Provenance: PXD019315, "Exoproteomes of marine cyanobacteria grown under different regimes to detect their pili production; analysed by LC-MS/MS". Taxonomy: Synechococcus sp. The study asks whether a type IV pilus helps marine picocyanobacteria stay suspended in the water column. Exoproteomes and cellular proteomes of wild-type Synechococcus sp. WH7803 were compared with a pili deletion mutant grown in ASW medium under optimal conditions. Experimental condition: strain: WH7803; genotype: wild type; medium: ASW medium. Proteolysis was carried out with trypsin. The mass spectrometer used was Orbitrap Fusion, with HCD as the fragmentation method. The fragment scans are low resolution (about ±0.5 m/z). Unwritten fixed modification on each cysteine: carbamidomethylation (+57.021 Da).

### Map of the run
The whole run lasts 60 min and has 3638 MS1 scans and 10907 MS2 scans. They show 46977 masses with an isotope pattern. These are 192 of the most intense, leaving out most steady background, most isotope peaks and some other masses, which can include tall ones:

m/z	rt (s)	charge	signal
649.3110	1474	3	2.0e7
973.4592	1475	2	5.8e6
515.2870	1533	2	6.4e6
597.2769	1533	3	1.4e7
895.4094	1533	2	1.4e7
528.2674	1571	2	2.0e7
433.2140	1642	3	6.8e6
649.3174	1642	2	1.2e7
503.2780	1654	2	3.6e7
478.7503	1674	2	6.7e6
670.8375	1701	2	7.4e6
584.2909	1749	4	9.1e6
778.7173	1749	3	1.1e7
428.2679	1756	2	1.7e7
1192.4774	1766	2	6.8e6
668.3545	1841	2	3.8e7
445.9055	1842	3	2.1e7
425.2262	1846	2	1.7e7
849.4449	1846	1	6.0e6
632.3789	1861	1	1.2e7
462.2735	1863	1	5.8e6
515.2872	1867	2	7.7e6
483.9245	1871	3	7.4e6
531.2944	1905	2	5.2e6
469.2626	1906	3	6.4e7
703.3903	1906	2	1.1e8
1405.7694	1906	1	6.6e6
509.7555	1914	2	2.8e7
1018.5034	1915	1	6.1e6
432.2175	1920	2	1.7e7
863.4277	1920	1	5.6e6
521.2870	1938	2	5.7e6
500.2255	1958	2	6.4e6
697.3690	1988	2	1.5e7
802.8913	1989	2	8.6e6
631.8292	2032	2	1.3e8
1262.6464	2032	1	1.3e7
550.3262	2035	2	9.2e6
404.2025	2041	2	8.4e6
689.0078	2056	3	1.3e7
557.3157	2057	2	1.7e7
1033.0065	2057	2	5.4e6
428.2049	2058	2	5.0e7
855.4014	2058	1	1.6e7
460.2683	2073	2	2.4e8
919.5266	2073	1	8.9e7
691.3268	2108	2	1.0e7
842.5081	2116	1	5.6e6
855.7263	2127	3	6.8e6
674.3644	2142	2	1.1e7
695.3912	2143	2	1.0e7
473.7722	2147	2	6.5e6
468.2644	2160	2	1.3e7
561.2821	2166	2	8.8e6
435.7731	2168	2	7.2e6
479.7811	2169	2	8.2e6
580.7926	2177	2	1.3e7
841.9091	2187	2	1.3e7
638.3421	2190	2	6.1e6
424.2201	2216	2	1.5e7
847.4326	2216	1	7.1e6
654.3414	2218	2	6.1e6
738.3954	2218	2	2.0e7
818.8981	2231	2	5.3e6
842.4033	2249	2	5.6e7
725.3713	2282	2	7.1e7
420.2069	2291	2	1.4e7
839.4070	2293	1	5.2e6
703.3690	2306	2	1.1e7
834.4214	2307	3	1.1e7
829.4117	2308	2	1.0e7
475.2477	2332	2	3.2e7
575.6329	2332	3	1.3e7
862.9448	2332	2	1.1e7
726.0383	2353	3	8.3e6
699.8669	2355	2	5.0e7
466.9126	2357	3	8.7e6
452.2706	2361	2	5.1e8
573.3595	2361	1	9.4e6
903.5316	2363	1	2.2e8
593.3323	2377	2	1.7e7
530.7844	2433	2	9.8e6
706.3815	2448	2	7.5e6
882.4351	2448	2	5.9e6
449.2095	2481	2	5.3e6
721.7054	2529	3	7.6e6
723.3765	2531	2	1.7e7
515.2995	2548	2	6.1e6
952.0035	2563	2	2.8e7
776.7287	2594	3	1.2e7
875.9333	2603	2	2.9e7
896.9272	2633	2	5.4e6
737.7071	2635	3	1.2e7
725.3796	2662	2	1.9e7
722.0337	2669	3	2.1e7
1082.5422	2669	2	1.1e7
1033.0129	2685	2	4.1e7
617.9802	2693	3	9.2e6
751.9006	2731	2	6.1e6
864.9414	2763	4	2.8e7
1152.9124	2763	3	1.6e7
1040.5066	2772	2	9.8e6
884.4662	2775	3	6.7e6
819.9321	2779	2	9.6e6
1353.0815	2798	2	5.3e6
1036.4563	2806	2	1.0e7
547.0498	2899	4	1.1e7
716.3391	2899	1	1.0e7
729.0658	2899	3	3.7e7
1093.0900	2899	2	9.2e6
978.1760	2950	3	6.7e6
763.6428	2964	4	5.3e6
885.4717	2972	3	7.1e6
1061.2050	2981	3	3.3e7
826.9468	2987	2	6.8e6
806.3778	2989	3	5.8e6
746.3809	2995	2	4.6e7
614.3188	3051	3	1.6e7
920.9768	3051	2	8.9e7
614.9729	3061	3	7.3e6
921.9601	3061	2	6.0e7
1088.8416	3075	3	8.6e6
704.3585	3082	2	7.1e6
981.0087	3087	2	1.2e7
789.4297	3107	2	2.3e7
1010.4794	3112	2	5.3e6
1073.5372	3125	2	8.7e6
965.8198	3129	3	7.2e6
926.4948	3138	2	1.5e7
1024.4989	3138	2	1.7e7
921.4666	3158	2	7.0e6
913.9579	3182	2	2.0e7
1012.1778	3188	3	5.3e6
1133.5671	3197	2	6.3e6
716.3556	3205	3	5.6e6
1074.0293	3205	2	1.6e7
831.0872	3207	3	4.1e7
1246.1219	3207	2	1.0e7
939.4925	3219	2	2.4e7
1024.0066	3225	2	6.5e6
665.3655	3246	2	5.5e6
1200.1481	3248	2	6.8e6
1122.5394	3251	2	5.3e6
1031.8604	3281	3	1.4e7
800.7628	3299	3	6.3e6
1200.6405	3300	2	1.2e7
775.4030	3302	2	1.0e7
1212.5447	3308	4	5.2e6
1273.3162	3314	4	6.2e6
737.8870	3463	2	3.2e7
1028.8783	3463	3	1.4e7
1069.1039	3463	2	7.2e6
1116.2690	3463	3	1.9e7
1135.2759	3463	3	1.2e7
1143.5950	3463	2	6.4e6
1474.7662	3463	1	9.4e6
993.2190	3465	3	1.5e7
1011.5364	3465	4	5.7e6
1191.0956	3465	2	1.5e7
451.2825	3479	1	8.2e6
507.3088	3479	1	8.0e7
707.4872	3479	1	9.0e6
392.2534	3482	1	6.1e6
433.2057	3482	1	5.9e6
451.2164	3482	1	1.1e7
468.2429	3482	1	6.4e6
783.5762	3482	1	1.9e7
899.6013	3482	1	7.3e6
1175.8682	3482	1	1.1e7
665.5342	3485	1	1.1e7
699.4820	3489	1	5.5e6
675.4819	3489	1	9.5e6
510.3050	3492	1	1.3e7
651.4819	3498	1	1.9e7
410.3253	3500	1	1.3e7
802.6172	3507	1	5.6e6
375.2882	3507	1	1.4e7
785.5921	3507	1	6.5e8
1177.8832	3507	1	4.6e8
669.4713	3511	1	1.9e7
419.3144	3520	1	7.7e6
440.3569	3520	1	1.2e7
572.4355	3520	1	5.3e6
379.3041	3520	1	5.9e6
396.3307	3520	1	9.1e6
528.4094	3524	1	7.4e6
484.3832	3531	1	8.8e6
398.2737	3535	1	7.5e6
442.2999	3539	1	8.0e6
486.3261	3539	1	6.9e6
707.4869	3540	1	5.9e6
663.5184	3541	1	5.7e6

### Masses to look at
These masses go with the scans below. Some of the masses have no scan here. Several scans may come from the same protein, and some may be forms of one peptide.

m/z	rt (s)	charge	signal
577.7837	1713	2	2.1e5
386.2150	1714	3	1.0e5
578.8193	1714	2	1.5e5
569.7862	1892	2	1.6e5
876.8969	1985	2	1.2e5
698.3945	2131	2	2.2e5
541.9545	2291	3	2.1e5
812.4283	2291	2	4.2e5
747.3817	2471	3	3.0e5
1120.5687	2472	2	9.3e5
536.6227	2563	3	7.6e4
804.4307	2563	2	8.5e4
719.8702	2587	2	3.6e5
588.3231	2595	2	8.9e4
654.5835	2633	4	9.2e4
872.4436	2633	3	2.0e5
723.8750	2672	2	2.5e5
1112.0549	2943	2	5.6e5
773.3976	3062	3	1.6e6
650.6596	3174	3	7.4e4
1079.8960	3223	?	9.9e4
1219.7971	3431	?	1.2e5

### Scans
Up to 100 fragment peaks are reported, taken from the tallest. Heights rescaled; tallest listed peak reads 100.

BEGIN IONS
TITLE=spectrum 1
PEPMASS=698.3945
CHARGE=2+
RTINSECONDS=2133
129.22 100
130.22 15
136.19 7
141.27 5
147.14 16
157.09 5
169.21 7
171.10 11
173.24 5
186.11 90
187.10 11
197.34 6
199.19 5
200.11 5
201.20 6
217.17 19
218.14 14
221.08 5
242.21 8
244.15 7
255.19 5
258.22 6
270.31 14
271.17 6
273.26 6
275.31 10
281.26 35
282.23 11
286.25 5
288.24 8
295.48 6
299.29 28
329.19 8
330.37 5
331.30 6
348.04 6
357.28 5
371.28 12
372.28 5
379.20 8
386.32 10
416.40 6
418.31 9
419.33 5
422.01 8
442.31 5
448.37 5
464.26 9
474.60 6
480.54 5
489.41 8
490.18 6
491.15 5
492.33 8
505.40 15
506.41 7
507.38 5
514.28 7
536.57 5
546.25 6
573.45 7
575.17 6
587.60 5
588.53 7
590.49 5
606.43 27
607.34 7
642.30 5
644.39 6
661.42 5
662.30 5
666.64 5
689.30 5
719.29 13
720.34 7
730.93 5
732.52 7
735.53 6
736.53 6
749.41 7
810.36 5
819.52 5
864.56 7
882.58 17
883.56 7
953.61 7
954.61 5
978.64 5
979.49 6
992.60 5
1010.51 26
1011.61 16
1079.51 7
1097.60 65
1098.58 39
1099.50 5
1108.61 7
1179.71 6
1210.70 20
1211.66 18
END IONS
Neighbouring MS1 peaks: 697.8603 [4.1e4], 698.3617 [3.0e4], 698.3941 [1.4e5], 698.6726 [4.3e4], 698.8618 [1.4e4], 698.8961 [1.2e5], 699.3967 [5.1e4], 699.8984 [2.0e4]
Annotated peaks:
129.22 → y1-H2O
186.11 → b2
1097.60 → y11
1098.58 → y11 13C
281.26 → b3-H2O
299.29 → b3
606.43 → y6
1010.51 → y10
1210.70 → y12
1211.66 → y12 13C
882.58 → y8
147.14 → y1
1011.61 → y10 13C
505.40 → y5
719.29 → y7
386.32 → b4
418.31 → y4
514.28 → b6
1079.51 → y11-H2O
720.34 → y7 13C
169.21 → b2-NH3
883.56 → y8 13C
136.19 → Y immonium
864.56 → y8-H2O
607.34 → y6 13C
953.61 → y9
201.20 → y2-NH3
331.30 → y3
992.60 → y10-H2O
954.61 → y9 13C
978.64 → b10
Leading candidate: GKISGAYITSSLAK
Confidence: 0.99
Competing matches: none

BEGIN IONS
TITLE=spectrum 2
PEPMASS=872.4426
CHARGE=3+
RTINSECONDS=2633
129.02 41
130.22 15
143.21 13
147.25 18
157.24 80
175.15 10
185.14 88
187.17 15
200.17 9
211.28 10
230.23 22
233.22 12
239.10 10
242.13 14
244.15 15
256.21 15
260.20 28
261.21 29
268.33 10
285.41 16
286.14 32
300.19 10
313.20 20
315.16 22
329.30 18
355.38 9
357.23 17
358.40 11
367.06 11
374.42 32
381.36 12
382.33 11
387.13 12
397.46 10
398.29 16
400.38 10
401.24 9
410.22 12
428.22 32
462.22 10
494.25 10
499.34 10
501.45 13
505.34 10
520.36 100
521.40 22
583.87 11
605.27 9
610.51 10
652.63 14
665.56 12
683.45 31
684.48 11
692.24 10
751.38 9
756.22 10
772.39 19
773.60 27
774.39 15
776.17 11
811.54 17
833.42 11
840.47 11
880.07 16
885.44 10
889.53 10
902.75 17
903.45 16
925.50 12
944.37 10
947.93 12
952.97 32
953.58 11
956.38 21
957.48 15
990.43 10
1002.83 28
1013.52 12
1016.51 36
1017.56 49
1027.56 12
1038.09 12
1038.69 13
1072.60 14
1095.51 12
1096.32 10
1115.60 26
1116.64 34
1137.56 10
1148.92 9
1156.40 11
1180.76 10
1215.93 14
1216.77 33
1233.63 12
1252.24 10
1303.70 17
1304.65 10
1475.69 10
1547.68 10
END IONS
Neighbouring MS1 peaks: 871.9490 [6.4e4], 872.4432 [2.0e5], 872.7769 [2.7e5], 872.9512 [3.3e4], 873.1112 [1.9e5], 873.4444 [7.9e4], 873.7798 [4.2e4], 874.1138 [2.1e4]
Annotated peaks:
520.36 → y4
185.14 → b2
157.24 → a2
129.02 → y1-H2O
952.97 → y16 2+
683.45 → y5
260.20 → y2
1002.83 → y17 2+
521.40 → y4 13C
313.20 → b4
772.39 → b16 2+
147.25 → y1
1303.70 → y10
811.54 → y6
902.75 → y15 2+ or b18 2+
398.29 → a5
256.21 → b3
1072.60 → y8
1095.51 → y19 2+
925.50 → y7
1038.09 → y18 2+
684.48 → y5 13C
1304.65 → y10 13C
1180.76 → y21 2+
1475.69 → y12
Leading candidate: LAAGLDAVTKEAGDACFNKYPYLK
Confidence: 0.99
Competing matches: none

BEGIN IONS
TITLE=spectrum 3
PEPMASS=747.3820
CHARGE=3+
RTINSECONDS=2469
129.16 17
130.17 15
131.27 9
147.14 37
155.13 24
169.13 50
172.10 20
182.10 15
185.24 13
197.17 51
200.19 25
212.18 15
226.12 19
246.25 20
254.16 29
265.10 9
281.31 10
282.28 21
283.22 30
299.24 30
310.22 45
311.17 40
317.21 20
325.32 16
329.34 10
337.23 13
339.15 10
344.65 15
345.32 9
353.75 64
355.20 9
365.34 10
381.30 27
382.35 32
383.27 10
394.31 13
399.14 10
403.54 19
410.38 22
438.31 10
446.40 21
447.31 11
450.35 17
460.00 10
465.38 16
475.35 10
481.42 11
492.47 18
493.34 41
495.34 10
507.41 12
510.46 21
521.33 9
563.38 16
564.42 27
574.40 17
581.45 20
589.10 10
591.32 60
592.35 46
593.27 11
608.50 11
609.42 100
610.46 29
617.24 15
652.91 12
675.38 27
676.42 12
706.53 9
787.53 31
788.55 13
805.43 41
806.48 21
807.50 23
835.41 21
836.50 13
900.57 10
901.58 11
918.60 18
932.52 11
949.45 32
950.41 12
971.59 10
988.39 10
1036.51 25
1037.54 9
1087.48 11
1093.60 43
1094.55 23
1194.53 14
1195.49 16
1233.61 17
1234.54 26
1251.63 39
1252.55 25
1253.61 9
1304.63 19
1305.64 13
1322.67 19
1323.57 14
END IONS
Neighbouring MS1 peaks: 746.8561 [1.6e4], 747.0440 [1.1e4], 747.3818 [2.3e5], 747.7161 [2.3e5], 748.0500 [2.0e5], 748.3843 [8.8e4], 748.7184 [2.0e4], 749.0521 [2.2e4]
Annotated peaks:
609.42 → b7
353.75 → b8 2+
591.32 → b7-H2O
1093.60 → y10
805.43 → b9
1251.63 → y12
147.14 → y1
949.45 → y8
787.53 → b9-H2O
299.24 → b3
610.46 → b7 13C
675.38 → y6
1036.51 → y9
1252.55 → y12 13C
200.19 → b2
1094.55 → y10 13C
835.41 → y7
806.48 → b9 13C
446.40 → y4
317.21 → y3
172.10 → a2
246.25 → y2
1322.67 → y13
918.60 → b10
129.16 → y1-H2O
574.40 → y5
182.10 → b2-H2O
1194.53 → y11
1323.57 → y13 13C
836.50 → y7 13C
788.55 → b9-H2O 13C
676.42 → y6 13C
950.41 → y8 13C
901.58 → b10-NH3
900.57 → b10-H2O
971.59 → y20 2+ or b11-H2O
495.34 → b11 2+
1037.54 → y9 13C
Leading candidate: QAVGPGVPVLAGTGSNCTQEAVK
Confidence: 0.99
Competing matches: none

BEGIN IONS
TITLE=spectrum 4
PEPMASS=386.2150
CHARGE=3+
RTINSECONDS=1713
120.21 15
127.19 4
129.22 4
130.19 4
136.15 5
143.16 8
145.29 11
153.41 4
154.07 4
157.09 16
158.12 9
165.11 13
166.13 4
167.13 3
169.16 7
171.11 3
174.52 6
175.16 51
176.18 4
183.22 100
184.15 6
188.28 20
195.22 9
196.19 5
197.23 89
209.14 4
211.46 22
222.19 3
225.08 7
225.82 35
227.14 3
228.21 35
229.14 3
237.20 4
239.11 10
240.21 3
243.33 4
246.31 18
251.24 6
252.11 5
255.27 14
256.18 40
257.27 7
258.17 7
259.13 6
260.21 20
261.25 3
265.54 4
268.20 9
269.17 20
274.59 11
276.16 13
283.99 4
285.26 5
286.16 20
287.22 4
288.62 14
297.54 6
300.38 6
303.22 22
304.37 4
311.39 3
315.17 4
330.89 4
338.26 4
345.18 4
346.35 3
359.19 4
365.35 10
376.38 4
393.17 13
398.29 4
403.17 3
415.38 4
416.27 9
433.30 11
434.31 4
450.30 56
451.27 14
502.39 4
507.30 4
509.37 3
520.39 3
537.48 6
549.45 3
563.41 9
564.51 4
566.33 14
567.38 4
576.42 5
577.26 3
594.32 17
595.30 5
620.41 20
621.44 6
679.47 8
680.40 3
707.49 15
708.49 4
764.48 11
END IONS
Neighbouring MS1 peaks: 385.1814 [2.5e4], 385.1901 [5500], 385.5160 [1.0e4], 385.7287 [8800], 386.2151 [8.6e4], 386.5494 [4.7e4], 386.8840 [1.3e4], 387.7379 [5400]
Annotated peaks:
197.23 → b3 2+
450.30 → y3 or b4
175.16 → y1
256.18 → b2
228.21 → a2
225.82 → b4 2+ or y3 2+
303.22 → y2
260.21 → b5-H2O 2+
269.17 → b5 2+
286.16 → y2-NH3
620.41 → y5
594.32 → b6
120.21 → F immonium
707.49 → y6 or b7
393.17 → b3
764.48 → y7
433.30 → b4-NH3 or y3-NH3
365.35 → a3
563.41 → y4
621.44 → y5 13C
595.30 → b6 13C
564.51 → y4 13C
Leading candidate: RVHGSGLFQR
Confidence: 0.99
Competing matches: none

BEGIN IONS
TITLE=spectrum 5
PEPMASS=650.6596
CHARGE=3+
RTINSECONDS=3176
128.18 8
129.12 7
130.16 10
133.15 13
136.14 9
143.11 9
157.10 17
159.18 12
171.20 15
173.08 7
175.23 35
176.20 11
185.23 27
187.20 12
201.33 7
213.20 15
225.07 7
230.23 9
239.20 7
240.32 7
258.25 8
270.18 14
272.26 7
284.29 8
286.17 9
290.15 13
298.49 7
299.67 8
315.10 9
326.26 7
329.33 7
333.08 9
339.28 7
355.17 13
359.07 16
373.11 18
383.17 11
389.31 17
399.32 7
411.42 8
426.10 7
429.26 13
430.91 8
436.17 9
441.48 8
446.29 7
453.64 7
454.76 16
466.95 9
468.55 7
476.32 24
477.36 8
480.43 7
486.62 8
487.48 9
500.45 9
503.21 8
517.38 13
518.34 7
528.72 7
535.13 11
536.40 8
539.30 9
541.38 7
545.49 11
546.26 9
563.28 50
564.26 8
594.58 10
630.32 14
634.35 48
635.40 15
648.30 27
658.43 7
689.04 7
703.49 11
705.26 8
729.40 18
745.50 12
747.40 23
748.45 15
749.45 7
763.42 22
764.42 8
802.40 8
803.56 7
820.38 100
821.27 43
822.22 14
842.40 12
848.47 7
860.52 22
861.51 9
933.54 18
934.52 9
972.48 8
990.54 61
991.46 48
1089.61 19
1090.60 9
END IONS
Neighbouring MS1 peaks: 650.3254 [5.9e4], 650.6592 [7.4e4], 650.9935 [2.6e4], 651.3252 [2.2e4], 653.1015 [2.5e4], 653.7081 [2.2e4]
Annotated peaks:
820.38 → y8
990.54 → y10
563.28 → y5
634.35 → y6
991.46 → y10 13C
821.27 → y8 13C
175.23 → y1
648.30 → b6
476.32 → y4
747.40 → b7
763.42 → y7
860.52 → b8
1089.61 → y11
933.54 → y9
729.40 → b7-H2O
389.31 → y3
635.40 → y6 13C
630.32 → b6-H2O
290.15 → y2
545.49 → y11 2+
1090.60 → y11 13C
436.17 → a4
861.51 → b8 13C
934.52 → y9 13C
564.26 → y5 13C
764.42 → y7 13C
802.40 → y8-H2O
477.36 → y4 13C
972.48 → y10-H2O
272.26 → y2-H2O
480.43 → b9 2+
658.43 → b13 2+
Leading candidate: SDCTALVLVGLGEASSVDR isolated at M+1
Confidence: 0.99
Competing matches: none

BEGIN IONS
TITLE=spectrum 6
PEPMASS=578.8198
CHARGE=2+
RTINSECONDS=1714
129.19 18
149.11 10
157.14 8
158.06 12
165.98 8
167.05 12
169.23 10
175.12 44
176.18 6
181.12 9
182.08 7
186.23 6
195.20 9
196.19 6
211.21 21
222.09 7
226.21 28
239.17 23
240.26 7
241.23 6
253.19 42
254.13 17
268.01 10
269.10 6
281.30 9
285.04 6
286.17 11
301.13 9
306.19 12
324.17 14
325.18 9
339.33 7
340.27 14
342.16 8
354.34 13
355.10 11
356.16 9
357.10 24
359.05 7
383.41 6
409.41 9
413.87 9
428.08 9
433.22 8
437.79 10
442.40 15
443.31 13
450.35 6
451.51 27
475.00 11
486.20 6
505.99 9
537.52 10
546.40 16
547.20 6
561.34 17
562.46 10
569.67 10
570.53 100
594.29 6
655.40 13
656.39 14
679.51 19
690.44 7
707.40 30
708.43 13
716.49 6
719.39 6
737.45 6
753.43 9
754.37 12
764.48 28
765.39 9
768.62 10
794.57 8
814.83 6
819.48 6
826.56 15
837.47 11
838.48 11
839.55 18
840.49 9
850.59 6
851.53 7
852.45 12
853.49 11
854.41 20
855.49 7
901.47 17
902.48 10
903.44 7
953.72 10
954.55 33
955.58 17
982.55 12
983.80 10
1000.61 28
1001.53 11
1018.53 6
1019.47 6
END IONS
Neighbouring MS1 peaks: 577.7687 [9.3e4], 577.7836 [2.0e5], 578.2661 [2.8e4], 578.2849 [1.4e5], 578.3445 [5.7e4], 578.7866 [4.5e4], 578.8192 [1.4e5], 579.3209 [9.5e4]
Same neutral mass as scan 4, in a different charge state and at about the same time. Shared peaks include scan 4's b6, y1 and y7.
Annotated peaks:
175.12 → y1
954.55 → a9
707.40 → y6
1000.61 → y9
764.48 → y7
239.17 → b2-NH3
854.41 → b8
129.19 → a1
901.47 → y8
354.34 → y6 2+ or b7 2+
708.43 → y6 13C
158.06 → y1-NH3
982.55 → b9
286.17 → y2-NH3
837.47 → b8-NH3
1001.53 → y9 13C
902.48 → y8 13C
765.39 → y7 13C
157.14 → y1-H2O
855.49 → b8 13C
594.29 → b6
Leading candidate: RVHGSGLFQR
Confidence: 0.99
Competing matches: none

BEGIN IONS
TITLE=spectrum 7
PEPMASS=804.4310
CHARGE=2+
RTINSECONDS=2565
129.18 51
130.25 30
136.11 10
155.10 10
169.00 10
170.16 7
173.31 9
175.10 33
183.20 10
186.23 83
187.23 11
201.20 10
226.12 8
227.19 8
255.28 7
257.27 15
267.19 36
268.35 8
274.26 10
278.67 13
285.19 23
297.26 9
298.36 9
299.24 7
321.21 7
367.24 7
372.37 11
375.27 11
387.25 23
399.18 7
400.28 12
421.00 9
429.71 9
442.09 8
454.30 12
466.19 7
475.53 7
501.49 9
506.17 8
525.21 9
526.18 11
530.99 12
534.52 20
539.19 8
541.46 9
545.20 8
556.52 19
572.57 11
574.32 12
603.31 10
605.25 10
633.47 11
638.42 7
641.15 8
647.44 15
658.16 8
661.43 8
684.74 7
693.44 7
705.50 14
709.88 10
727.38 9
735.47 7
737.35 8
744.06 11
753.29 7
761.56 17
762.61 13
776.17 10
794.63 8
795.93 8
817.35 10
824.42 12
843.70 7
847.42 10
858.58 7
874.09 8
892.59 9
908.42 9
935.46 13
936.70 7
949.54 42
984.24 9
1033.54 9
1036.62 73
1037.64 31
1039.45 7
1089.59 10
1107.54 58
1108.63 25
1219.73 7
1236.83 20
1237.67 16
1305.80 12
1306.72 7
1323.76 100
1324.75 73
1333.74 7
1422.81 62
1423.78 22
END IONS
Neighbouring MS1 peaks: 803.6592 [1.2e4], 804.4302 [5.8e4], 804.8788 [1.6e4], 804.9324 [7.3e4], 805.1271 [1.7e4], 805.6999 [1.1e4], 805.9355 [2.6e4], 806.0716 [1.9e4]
Annotated peaks:
1323.76 → y12
186.23 → b2
1324.75 → y12 13C
1036.62 → y9
1422.81 → y13
1107.54 → y10
949.54 → y8
267.19 → b3-H2O
175.10 → y1
1037.64 → y9 13C
1108.63 → y10 13C
285.19 → b3
387.25 → y3
1423.78 → y13 13C
1236.83 → y11
534.52 → y4
761.56 → y6
1237.67 → y11 13C
257.27 → a3
647.44 → y5
1305.80 → y12-H2O
572.57 → b6
372.37 → b4
1089.59 → y10-H2O
169.00 → b2-NH3
274.26 → y2
776.17 → y14 2+
847.42 → b9
501.49 → b5
892.59 → y7
1219.73 → y11-NH3
475.53 → y8 2+
Leading candidate: GKVSEASGMNLFIVR
Confidence: 0.99
Competing matches: none

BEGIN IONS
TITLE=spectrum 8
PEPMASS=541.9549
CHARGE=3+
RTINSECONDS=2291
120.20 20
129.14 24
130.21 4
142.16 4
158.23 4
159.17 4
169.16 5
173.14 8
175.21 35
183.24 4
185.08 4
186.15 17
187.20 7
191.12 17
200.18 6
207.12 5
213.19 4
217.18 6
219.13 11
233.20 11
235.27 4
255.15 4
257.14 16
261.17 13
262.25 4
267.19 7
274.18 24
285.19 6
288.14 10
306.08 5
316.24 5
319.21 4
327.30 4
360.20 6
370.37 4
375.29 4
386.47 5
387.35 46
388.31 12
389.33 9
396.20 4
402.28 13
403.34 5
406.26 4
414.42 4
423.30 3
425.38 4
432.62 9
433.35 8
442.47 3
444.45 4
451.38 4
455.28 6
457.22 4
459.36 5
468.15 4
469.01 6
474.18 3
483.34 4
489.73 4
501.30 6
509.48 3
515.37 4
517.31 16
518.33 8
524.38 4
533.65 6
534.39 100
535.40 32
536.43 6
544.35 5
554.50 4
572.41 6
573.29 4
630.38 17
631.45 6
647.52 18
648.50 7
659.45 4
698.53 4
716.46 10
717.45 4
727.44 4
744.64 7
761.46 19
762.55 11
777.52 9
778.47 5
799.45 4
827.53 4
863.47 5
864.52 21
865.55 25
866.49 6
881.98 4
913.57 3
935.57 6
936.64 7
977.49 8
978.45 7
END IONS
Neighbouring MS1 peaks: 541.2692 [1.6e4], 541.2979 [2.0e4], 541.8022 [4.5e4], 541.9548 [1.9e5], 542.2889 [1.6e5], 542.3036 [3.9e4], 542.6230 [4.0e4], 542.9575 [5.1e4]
Relative to scan 7, this peptide measures about 16.00 Da heavier. Shared peaks include scan 7's b5, b6, y1, y2, y3, y4, y5 and y6. Shifted by that mass: that scan's b9 to 863.47.
Annotated peaks:
534.39 → y4
387.35 → y3
175.21 → y1
535.40 → y4 13C
274.18 → y2
120.20 → F immonium
761.46 → y6
647.52 → y5
186.15 → b2
630.38 → y5-NH3
257.14 → y2-NH3 or a3
388.31 → y3 13C
762.55 → y6 13C
716.46 → b8
432.62 → b9 2+
977.49 → b10
648.50 → y5 13C
267.19 → b3-H2O
572.41 → b6
285.19 → b3
501.30 → b5
631.45 → y5-NH3 13C
863.47 → b9
169.16 → b2-NH3
659.45 → b7
717.45 → b8 13C
Leading candidate: GKVSEASGM[Oxidation]NLFIVR
Confidence: 0.99
Competing matches: none

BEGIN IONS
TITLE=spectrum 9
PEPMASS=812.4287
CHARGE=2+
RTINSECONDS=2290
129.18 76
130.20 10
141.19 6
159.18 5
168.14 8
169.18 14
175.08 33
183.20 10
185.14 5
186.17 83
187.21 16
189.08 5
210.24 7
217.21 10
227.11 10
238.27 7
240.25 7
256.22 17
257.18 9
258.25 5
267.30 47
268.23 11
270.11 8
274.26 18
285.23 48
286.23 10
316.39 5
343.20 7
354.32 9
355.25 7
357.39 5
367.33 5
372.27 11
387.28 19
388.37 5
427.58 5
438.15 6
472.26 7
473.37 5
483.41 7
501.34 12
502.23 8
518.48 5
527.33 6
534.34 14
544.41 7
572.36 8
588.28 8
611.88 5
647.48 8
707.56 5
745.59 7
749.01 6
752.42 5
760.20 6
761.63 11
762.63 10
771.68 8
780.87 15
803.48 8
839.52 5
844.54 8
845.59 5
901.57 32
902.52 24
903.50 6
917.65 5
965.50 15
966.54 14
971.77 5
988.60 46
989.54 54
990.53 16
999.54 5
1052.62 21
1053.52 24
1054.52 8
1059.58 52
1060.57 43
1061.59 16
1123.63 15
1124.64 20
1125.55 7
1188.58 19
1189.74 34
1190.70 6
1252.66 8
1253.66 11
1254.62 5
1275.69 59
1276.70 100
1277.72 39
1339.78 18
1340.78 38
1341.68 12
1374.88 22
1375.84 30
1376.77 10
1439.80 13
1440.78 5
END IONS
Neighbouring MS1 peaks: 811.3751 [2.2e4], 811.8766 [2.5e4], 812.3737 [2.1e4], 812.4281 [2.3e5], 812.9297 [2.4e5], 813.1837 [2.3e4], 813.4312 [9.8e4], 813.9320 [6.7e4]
Same neutral mass as scan 8, at another charge and at about the same time. Recurring here: that scan's b5, b6, y1, y2, y3, y4, y5 and y6.
Annotated peaks:
186.17 → b2
285.23 → b3
267.30 → b3-H2O
175.08 → y1
1052.62 → y9
387.28 → y3
274.26 → y2
1339.78 → y12
256.22 → y2-H2O
1123.63 → y10
965.50 → y8
169.18 → b2-NH3
534.34 → y4
501.34 → b5
761.63 → y6
372.27 → b4
354.32 → b4-H2O
1252.66 → y11
803.48 → precursor-H2O 2+
572.36 → b6
647.48 → y5
168.14 → b2-H2O
544.41 → a6
388.37 → y3 13C
Leading candidate: GKVSEASGM[Oxidation]NLFIVR
Confidence: 0.99
Competing matches: none

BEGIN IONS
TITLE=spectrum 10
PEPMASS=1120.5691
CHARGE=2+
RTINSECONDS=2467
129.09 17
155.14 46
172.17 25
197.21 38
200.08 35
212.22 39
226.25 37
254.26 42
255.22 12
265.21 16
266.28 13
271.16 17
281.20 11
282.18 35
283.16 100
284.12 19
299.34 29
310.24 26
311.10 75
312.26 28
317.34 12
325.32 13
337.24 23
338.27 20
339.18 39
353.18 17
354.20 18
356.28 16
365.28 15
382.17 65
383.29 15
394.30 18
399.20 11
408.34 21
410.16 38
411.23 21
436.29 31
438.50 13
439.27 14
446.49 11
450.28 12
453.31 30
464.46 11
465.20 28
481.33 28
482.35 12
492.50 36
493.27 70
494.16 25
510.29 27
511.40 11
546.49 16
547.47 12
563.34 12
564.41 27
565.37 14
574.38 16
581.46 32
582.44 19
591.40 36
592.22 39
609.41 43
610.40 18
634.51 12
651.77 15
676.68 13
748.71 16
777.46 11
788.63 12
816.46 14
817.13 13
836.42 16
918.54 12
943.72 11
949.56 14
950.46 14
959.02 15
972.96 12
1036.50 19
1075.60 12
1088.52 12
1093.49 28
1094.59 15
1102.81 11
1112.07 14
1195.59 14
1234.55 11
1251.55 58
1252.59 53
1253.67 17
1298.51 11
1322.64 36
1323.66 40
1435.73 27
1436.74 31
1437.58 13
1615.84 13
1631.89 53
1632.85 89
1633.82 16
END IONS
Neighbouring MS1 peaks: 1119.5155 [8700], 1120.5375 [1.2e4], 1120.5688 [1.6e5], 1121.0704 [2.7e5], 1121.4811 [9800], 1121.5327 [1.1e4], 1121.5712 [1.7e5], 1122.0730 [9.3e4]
The same neutral mass as scan 3, in a different charge state and at about the same time. The peaks in common include scan 3's b10, y3, y5, y8, y9, y10, y12 and y13.
Annotated peaks:
493.27 → b6-NH3
1251.55 → y12
1631.89 → y16
1252.59 → y12 13C
609.41 → b7
339.18 → b4-NH3
591.40 → b7-H2O
1322.64 → y13
282.18 → b3-NH3
200.08 → b2
436.29 → b5-NH3
453.31 → b5
1093.49 → y10
510.29 → b6
1435.73 → y14
494.16 → b6-NH3 13C
172.17 → a2
1036.50 → y9
610.40 → b7 13C
129.09 → y1-H2O
271.16 → a3
574.38 → y5
356.28 → b4
1094.59 → y10 13C
949.56 → y8
816.46 → y16 2+
918.54 → b10
317.34 → y3
281.20 → b3-H2O
511.40 → b6 13C
1234.55 → y12-NH3
777.46 → a9
Leading candidate: QAVGPGVPVLAGTGSNCTQEAVK
Confidence: 0.99
Competing matches: none

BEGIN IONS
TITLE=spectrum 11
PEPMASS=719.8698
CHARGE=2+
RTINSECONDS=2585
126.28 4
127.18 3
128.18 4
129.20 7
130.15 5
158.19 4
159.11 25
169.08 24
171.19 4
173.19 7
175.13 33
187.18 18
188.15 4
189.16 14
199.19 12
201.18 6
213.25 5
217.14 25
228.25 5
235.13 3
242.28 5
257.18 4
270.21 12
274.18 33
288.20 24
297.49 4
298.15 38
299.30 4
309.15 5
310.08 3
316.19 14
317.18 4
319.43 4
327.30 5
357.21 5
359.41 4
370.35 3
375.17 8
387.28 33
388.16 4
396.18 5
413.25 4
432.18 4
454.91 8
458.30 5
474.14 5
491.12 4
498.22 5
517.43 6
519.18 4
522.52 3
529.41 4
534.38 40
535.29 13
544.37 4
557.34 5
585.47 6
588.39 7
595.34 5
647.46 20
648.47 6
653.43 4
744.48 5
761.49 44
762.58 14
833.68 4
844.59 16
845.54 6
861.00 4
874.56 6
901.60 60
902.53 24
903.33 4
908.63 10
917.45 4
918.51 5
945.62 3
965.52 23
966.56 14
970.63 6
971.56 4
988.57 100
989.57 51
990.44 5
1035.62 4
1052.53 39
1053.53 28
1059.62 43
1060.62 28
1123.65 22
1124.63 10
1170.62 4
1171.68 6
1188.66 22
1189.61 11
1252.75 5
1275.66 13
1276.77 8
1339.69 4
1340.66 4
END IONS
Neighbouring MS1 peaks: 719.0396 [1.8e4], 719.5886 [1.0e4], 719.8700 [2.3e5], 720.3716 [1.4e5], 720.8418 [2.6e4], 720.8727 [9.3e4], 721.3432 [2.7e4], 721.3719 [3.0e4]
Against scan 9, the neutral mass is about 185.12 Da lighter. The peaks in common include that scan's y3, y4, y5, y6, y8, y10, y11 and y12. Shifted by that mass: scan 9's b4 to 187.18 (b2 here), b5 to 316.19 (b3 here).
Annotated peaks:
761.49 → y6
534.38 → y4
1052.53 → y9 or b10
298.15 → b3-H2O
387.28 → y3
274.18 → y2
175.13 → y1
159.11 → a2
169.08 → b2-H2O
288.20 → a3
965.52 → y8
1123.65 → y10
647.46 → y5
187.18 → b2
966.56 → y8 13C
762.58 → y6 13C
316.19 → b3
535.29 → y4 13C
1124.63 → y10 13C
908.63 → y7
648.47 → y5 13C
517.43 → y4-NH3
744.48 → y6-NH3
1252.75 → y11
1339.69 → y12
257.18 → y2-NH3
1340.66 → y12 13C
388.16 → y3 13C
158.19 → y1-NH3
370.35 → y3-NH3
Leading candidate: VSEASGM[Oxidation]NLFIVR
Confidence: 0.99
Competing matches: none

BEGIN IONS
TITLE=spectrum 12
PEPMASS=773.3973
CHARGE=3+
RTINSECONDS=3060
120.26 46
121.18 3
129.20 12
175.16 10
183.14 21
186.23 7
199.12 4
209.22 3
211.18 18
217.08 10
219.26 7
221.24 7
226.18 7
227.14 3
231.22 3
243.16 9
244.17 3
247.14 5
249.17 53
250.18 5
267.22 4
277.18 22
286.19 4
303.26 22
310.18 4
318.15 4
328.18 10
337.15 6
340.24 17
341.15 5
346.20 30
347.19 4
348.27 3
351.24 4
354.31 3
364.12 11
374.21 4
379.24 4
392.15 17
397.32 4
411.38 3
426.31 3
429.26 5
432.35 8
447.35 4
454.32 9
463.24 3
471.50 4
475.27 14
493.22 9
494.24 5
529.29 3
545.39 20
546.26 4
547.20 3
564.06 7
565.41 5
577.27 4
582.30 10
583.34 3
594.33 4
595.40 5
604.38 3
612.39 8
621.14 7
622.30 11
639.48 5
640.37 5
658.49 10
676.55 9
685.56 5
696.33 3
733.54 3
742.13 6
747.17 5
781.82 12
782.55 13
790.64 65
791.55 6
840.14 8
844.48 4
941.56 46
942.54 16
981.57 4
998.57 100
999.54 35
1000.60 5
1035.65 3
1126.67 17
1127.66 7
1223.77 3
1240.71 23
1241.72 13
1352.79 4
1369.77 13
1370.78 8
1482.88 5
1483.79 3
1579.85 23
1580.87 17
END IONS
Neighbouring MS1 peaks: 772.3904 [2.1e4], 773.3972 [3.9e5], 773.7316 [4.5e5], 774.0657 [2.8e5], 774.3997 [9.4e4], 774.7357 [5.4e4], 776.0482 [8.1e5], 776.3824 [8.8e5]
Annotated peaks: no ion series assigned
Leading candidate: unassigned

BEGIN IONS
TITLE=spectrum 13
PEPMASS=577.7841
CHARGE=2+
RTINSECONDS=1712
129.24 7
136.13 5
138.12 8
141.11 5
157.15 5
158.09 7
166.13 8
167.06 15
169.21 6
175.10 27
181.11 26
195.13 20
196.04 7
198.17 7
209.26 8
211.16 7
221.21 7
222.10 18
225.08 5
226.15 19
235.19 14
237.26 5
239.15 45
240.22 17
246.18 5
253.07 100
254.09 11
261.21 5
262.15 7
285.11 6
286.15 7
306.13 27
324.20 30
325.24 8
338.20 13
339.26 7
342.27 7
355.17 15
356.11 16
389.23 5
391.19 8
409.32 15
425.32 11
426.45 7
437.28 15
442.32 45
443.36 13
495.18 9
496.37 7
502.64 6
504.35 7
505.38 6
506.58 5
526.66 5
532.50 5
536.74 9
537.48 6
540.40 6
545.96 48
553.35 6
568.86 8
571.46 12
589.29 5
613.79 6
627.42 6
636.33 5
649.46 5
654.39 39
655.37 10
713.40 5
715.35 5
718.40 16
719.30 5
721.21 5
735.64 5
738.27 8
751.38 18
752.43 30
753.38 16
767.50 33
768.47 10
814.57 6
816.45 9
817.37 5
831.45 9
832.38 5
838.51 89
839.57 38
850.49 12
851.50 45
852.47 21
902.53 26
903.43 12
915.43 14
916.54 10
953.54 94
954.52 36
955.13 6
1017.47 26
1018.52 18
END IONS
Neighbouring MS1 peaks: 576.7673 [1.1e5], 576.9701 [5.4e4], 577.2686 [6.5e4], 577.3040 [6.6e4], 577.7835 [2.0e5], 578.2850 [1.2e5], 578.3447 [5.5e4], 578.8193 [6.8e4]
Annotated peaks:
253.07 → b2
442.32 → y4
324.20 → b3
175.10 → y1
306.13 → b3-H2O
1017.47 → y9
902.53 → y8
1018.52 → y9 13C
718.40 → y6
409.32 → a4
437.28 → b4
443.36 → y4 13C
571.46 → y5
903.43 → y8 13C
831.45 → y7
568.86 → precursor-H2O 2+
158.09 → y1-NH3
286.15 → y5 2+
553.35 → y5-H2O
719.30 → y6 13C
713.40 → b6
246.18 → y2
225.08 → a2
832.38 → y7 13C
157.15 → y1-H2O
Leading candidate: HDAIM[Oxidation]EPVAR
Confidence: 0.99
Competing matches: none

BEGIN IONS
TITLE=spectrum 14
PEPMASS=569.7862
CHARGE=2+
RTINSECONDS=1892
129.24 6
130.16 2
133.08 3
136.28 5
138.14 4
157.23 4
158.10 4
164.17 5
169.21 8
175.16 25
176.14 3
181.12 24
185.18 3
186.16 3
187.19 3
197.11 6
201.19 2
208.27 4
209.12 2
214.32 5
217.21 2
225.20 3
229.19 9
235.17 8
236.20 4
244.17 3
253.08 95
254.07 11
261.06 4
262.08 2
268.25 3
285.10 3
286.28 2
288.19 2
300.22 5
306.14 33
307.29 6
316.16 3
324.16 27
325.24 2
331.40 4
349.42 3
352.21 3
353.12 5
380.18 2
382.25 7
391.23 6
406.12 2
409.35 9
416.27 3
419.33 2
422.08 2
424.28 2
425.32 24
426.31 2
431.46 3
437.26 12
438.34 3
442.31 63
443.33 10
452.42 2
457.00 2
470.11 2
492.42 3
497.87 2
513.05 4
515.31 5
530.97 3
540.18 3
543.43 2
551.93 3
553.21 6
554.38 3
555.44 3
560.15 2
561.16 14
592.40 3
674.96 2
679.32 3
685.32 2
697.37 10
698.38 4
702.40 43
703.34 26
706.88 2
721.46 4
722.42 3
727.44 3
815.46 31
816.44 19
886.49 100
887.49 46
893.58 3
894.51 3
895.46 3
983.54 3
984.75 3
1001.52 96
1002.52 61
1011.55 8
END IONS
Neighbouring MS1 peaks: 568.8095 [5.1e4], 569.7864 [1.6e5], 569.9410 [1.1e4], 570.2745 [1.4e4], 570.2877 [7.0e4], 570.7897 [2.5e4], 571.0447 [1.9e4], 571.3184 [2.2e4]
Relative to scan 13, this peptide measures about 16.00 Da lighter. The peaks in common include that scan's b2, b3, b4, y1 and y4. Moved by the same mass: that scan's b6 to 697.37, y6 to 702.40, y7 to 815.46, y8 to 886.49, y9 to 1001.52.
Annotated peaks:
886.49 → y8
1001.52 → y9
253.08 → b2
442.31 → y4
1002.52 → y9 13C
887.49 → y8 13C
702.40 → y6
306.14 → b3-H2O
815.46 → y7
324.16 → b3
175.16 → y1
425.32 → y4-NH3
816.44 → y7 13C
437.26 → b4
443.33 → y4 13C
697.37 → b6
229.19 → y2-NH3
409.35 → a4
235.17 → b2-H2O
698.38 → b6 13C
158.10 → y1-NH3
225.20 → a2
983.54 → y9-H2O
438.34 → b4 13C
679.32 → b6-H2O
426.31 → y4-NH3 13C
424.28 → y4-H2O
685.32 → y6-NH3
Leading candidate: HDAIMEPVAR
Confidence: 0.99
Competing matches: none

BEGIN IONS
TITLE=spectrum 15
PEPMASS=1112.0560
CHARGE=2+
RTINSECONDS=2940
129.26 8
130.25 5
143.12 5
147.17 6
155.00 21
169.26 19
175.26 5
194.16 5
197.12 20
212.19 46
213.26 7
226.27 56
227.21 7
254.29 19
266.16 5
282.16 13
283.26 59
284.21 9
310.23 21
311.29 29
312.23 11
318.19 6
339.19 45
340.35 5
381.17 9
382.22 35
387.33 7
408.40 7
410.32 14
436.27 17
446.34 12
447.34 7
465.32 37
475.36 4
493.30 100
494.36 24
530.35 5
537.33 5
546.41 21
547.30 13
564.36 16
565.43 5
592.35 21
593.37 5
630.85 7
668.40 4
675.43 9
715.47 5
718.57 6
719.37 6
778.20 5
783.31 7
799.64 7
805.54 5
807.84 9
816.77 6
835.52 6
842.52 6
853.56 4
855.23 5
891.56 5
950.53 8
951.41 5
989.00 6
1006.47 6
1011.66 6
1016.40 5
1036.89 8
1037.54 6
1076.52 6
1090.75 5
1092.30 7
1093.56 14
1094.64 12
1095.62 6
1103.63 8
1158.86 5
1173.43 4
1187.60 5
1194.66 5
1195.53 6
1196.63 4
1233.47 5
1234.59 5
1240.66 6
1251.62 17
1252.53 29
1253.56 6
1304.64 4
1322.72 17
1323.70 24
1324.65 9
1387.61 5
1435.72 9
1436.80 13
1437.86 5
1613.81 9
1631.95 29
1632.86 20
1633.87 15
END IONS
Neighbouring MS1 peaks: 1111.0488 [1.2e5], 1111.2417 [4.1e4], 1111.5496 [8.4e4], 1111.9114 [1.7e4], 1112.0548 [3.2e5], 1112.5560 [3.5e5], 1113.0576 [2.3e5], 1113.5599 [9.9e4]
Compared with scan 10, the neutral mass is about 17.03 Da lighter. The peaks in common include that scan's y10, y12, y13, y14 and y16. Moved by the same mass: scan 10's b4 to 339.19, b5 to 436.27, b6 to 493.30, b7 to 592.35.
Annotated peaks:
493.30 → b6
339.19 → b4
465.32 → a6
1631.95 → y16
311.29 → a4
494.36 → b6 13C
155.00 → a2
592.35 → b7
254.29 → a3
1322.72 → y13
436.27 → b5
1251.62 → y12
564.36 → a7
1093.56 → y10
282.16 → b3
446.34 → y4
675.43 → y6
1613.81 → y16-H2O
1435.72 → y14
408.40 → a5
147.17 → y1
835.52 → y7
1076.52 → y10-NH3
718.57 → y14 2+
1011.66 → b12-H2O
593.37 → b7 13C
1187.60 → b14
1234.59 → y12-NH3
1194.66 → y11
475.36 → b6-H2O
1304.64 → y13-H2O
Leading candidate: [Gln->pyro-Glu]-QAVGPGVPVLAGTGSNCTQEAVK
Confidence: 0.98
Competing matches: none

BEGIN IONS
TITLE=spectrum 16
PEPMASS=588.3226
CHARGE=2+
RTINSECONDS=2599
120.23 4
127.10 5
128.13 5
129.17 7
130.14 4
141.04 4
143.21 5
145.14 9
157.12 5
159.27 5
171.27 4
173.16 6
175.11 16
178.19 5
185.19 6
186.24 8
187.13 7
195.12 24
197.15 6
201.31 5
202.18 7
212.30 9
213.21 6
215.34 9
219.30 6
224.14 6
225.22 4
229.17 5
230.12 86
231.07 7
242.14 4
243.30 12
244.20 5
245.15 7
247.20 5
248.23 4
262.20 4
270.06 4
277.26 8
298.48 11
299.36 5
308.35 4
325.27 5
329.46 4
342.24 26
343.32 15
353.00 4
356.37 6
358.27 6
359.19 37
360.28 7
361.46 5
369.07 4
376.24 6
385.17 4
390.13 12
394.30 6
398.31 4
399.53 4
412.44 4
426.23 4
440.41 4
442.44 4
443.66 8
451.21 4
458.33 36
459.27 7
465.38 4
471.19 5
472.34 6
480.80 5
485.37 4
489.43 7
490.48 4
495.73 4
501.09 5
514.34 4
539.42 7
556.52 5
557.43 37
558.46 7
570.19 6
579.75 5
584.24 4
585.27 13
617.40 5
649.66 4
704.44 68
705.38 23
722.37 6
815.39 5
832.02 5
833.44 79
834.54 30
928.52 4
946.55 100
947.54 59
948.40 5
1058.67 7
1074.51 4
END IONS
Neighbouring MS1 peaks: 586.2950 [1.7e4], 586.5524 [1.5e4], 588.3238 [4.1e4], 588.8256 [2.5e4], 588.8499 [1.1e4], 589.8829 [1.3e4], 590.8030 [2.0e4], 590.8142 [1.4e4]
Annotated peaks:
946.55 → y8
230.12 → b2
833.44 → y7
704.44 → y6
947.54 → y8 13C
359.19 → y3
557.43 → y5
458.33 → y4
834.54 → y7 13C
342.24 → y3-NH3
705.38 → y6 13C
175.11 → y1
360.28 → y3 13C
245.15 → y2-NH3
558.46 → y5 13C
459.27 → y4 13C
539.42 → y5-H2O
202.18 → a2
472.34 → b4
325.27 → b3-H2O
157.12 → y1-H2O
1074.51 → y9
262.20 → y2
928.52 → y8-H2O
Leading candidate: TQLEFVVPSR
Confidence: 0.99
Competing matches: none

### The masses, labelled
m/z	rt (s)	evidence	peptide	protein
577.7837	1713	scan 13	HDAIM[Oxidation]EPVAR	-
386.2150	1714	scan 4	RVHGSGLFQR	-
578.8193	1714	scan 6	RVHGSGLFQR	-
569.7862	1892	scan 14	HDAIMEPVAR	-
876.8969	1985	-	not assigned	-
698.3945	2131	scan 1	GKISGAYITSSLAK	ilvE
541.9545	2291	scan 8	GKVSEASGM[Oxidation]NLFIVR	ilvE
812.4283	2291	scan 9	GKVSEASGM[Oxidation]NLFIVR	ilvE
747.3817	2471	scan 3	QAVGPGVPVLAGTGSNCTQEAVK	-
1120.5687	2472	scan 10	QAVGPGVPVLAGTGSNCTQEAVK	-
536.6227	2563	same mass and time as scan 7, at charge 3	GKVSEASGMNLFIVR	ilvE
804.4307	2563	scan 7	GKVSEASGMNLFIVR	ilvE
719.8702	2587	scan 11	VSEASGM[Oxidation]NLFIVR	ilvE
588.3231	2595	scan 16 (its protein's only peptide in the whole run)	TQLEFVVPSR	typA (rests on one peptide)
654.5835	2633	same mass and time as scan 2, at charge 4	LAAGLDAVTKEAGDACFNKYPYLK	-
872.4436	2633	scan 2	LAAGLDAVTKEAGDACFNKYPYLK	-
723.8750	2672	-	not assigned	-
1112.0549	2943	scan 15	[Gln->pyro-Glu]-QAVGPGVPVLAGTGSNCTQEAVK	-
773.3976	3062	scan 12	not assigned	-
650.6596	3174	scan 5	SDCTALVLVGLGEASSVDR isolated at M+1	-
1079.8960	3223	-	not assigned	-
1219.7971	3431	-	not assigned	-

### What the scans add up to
- Scans 1, 7, 8, 9 and 11: 3 peptides of Branched-chain-amino-acid aminotransferase (ilvE, A0A2P7EET5, Synechococcus lacustris). These scans cover residues 155-168 and 186-200 of its 303 residues.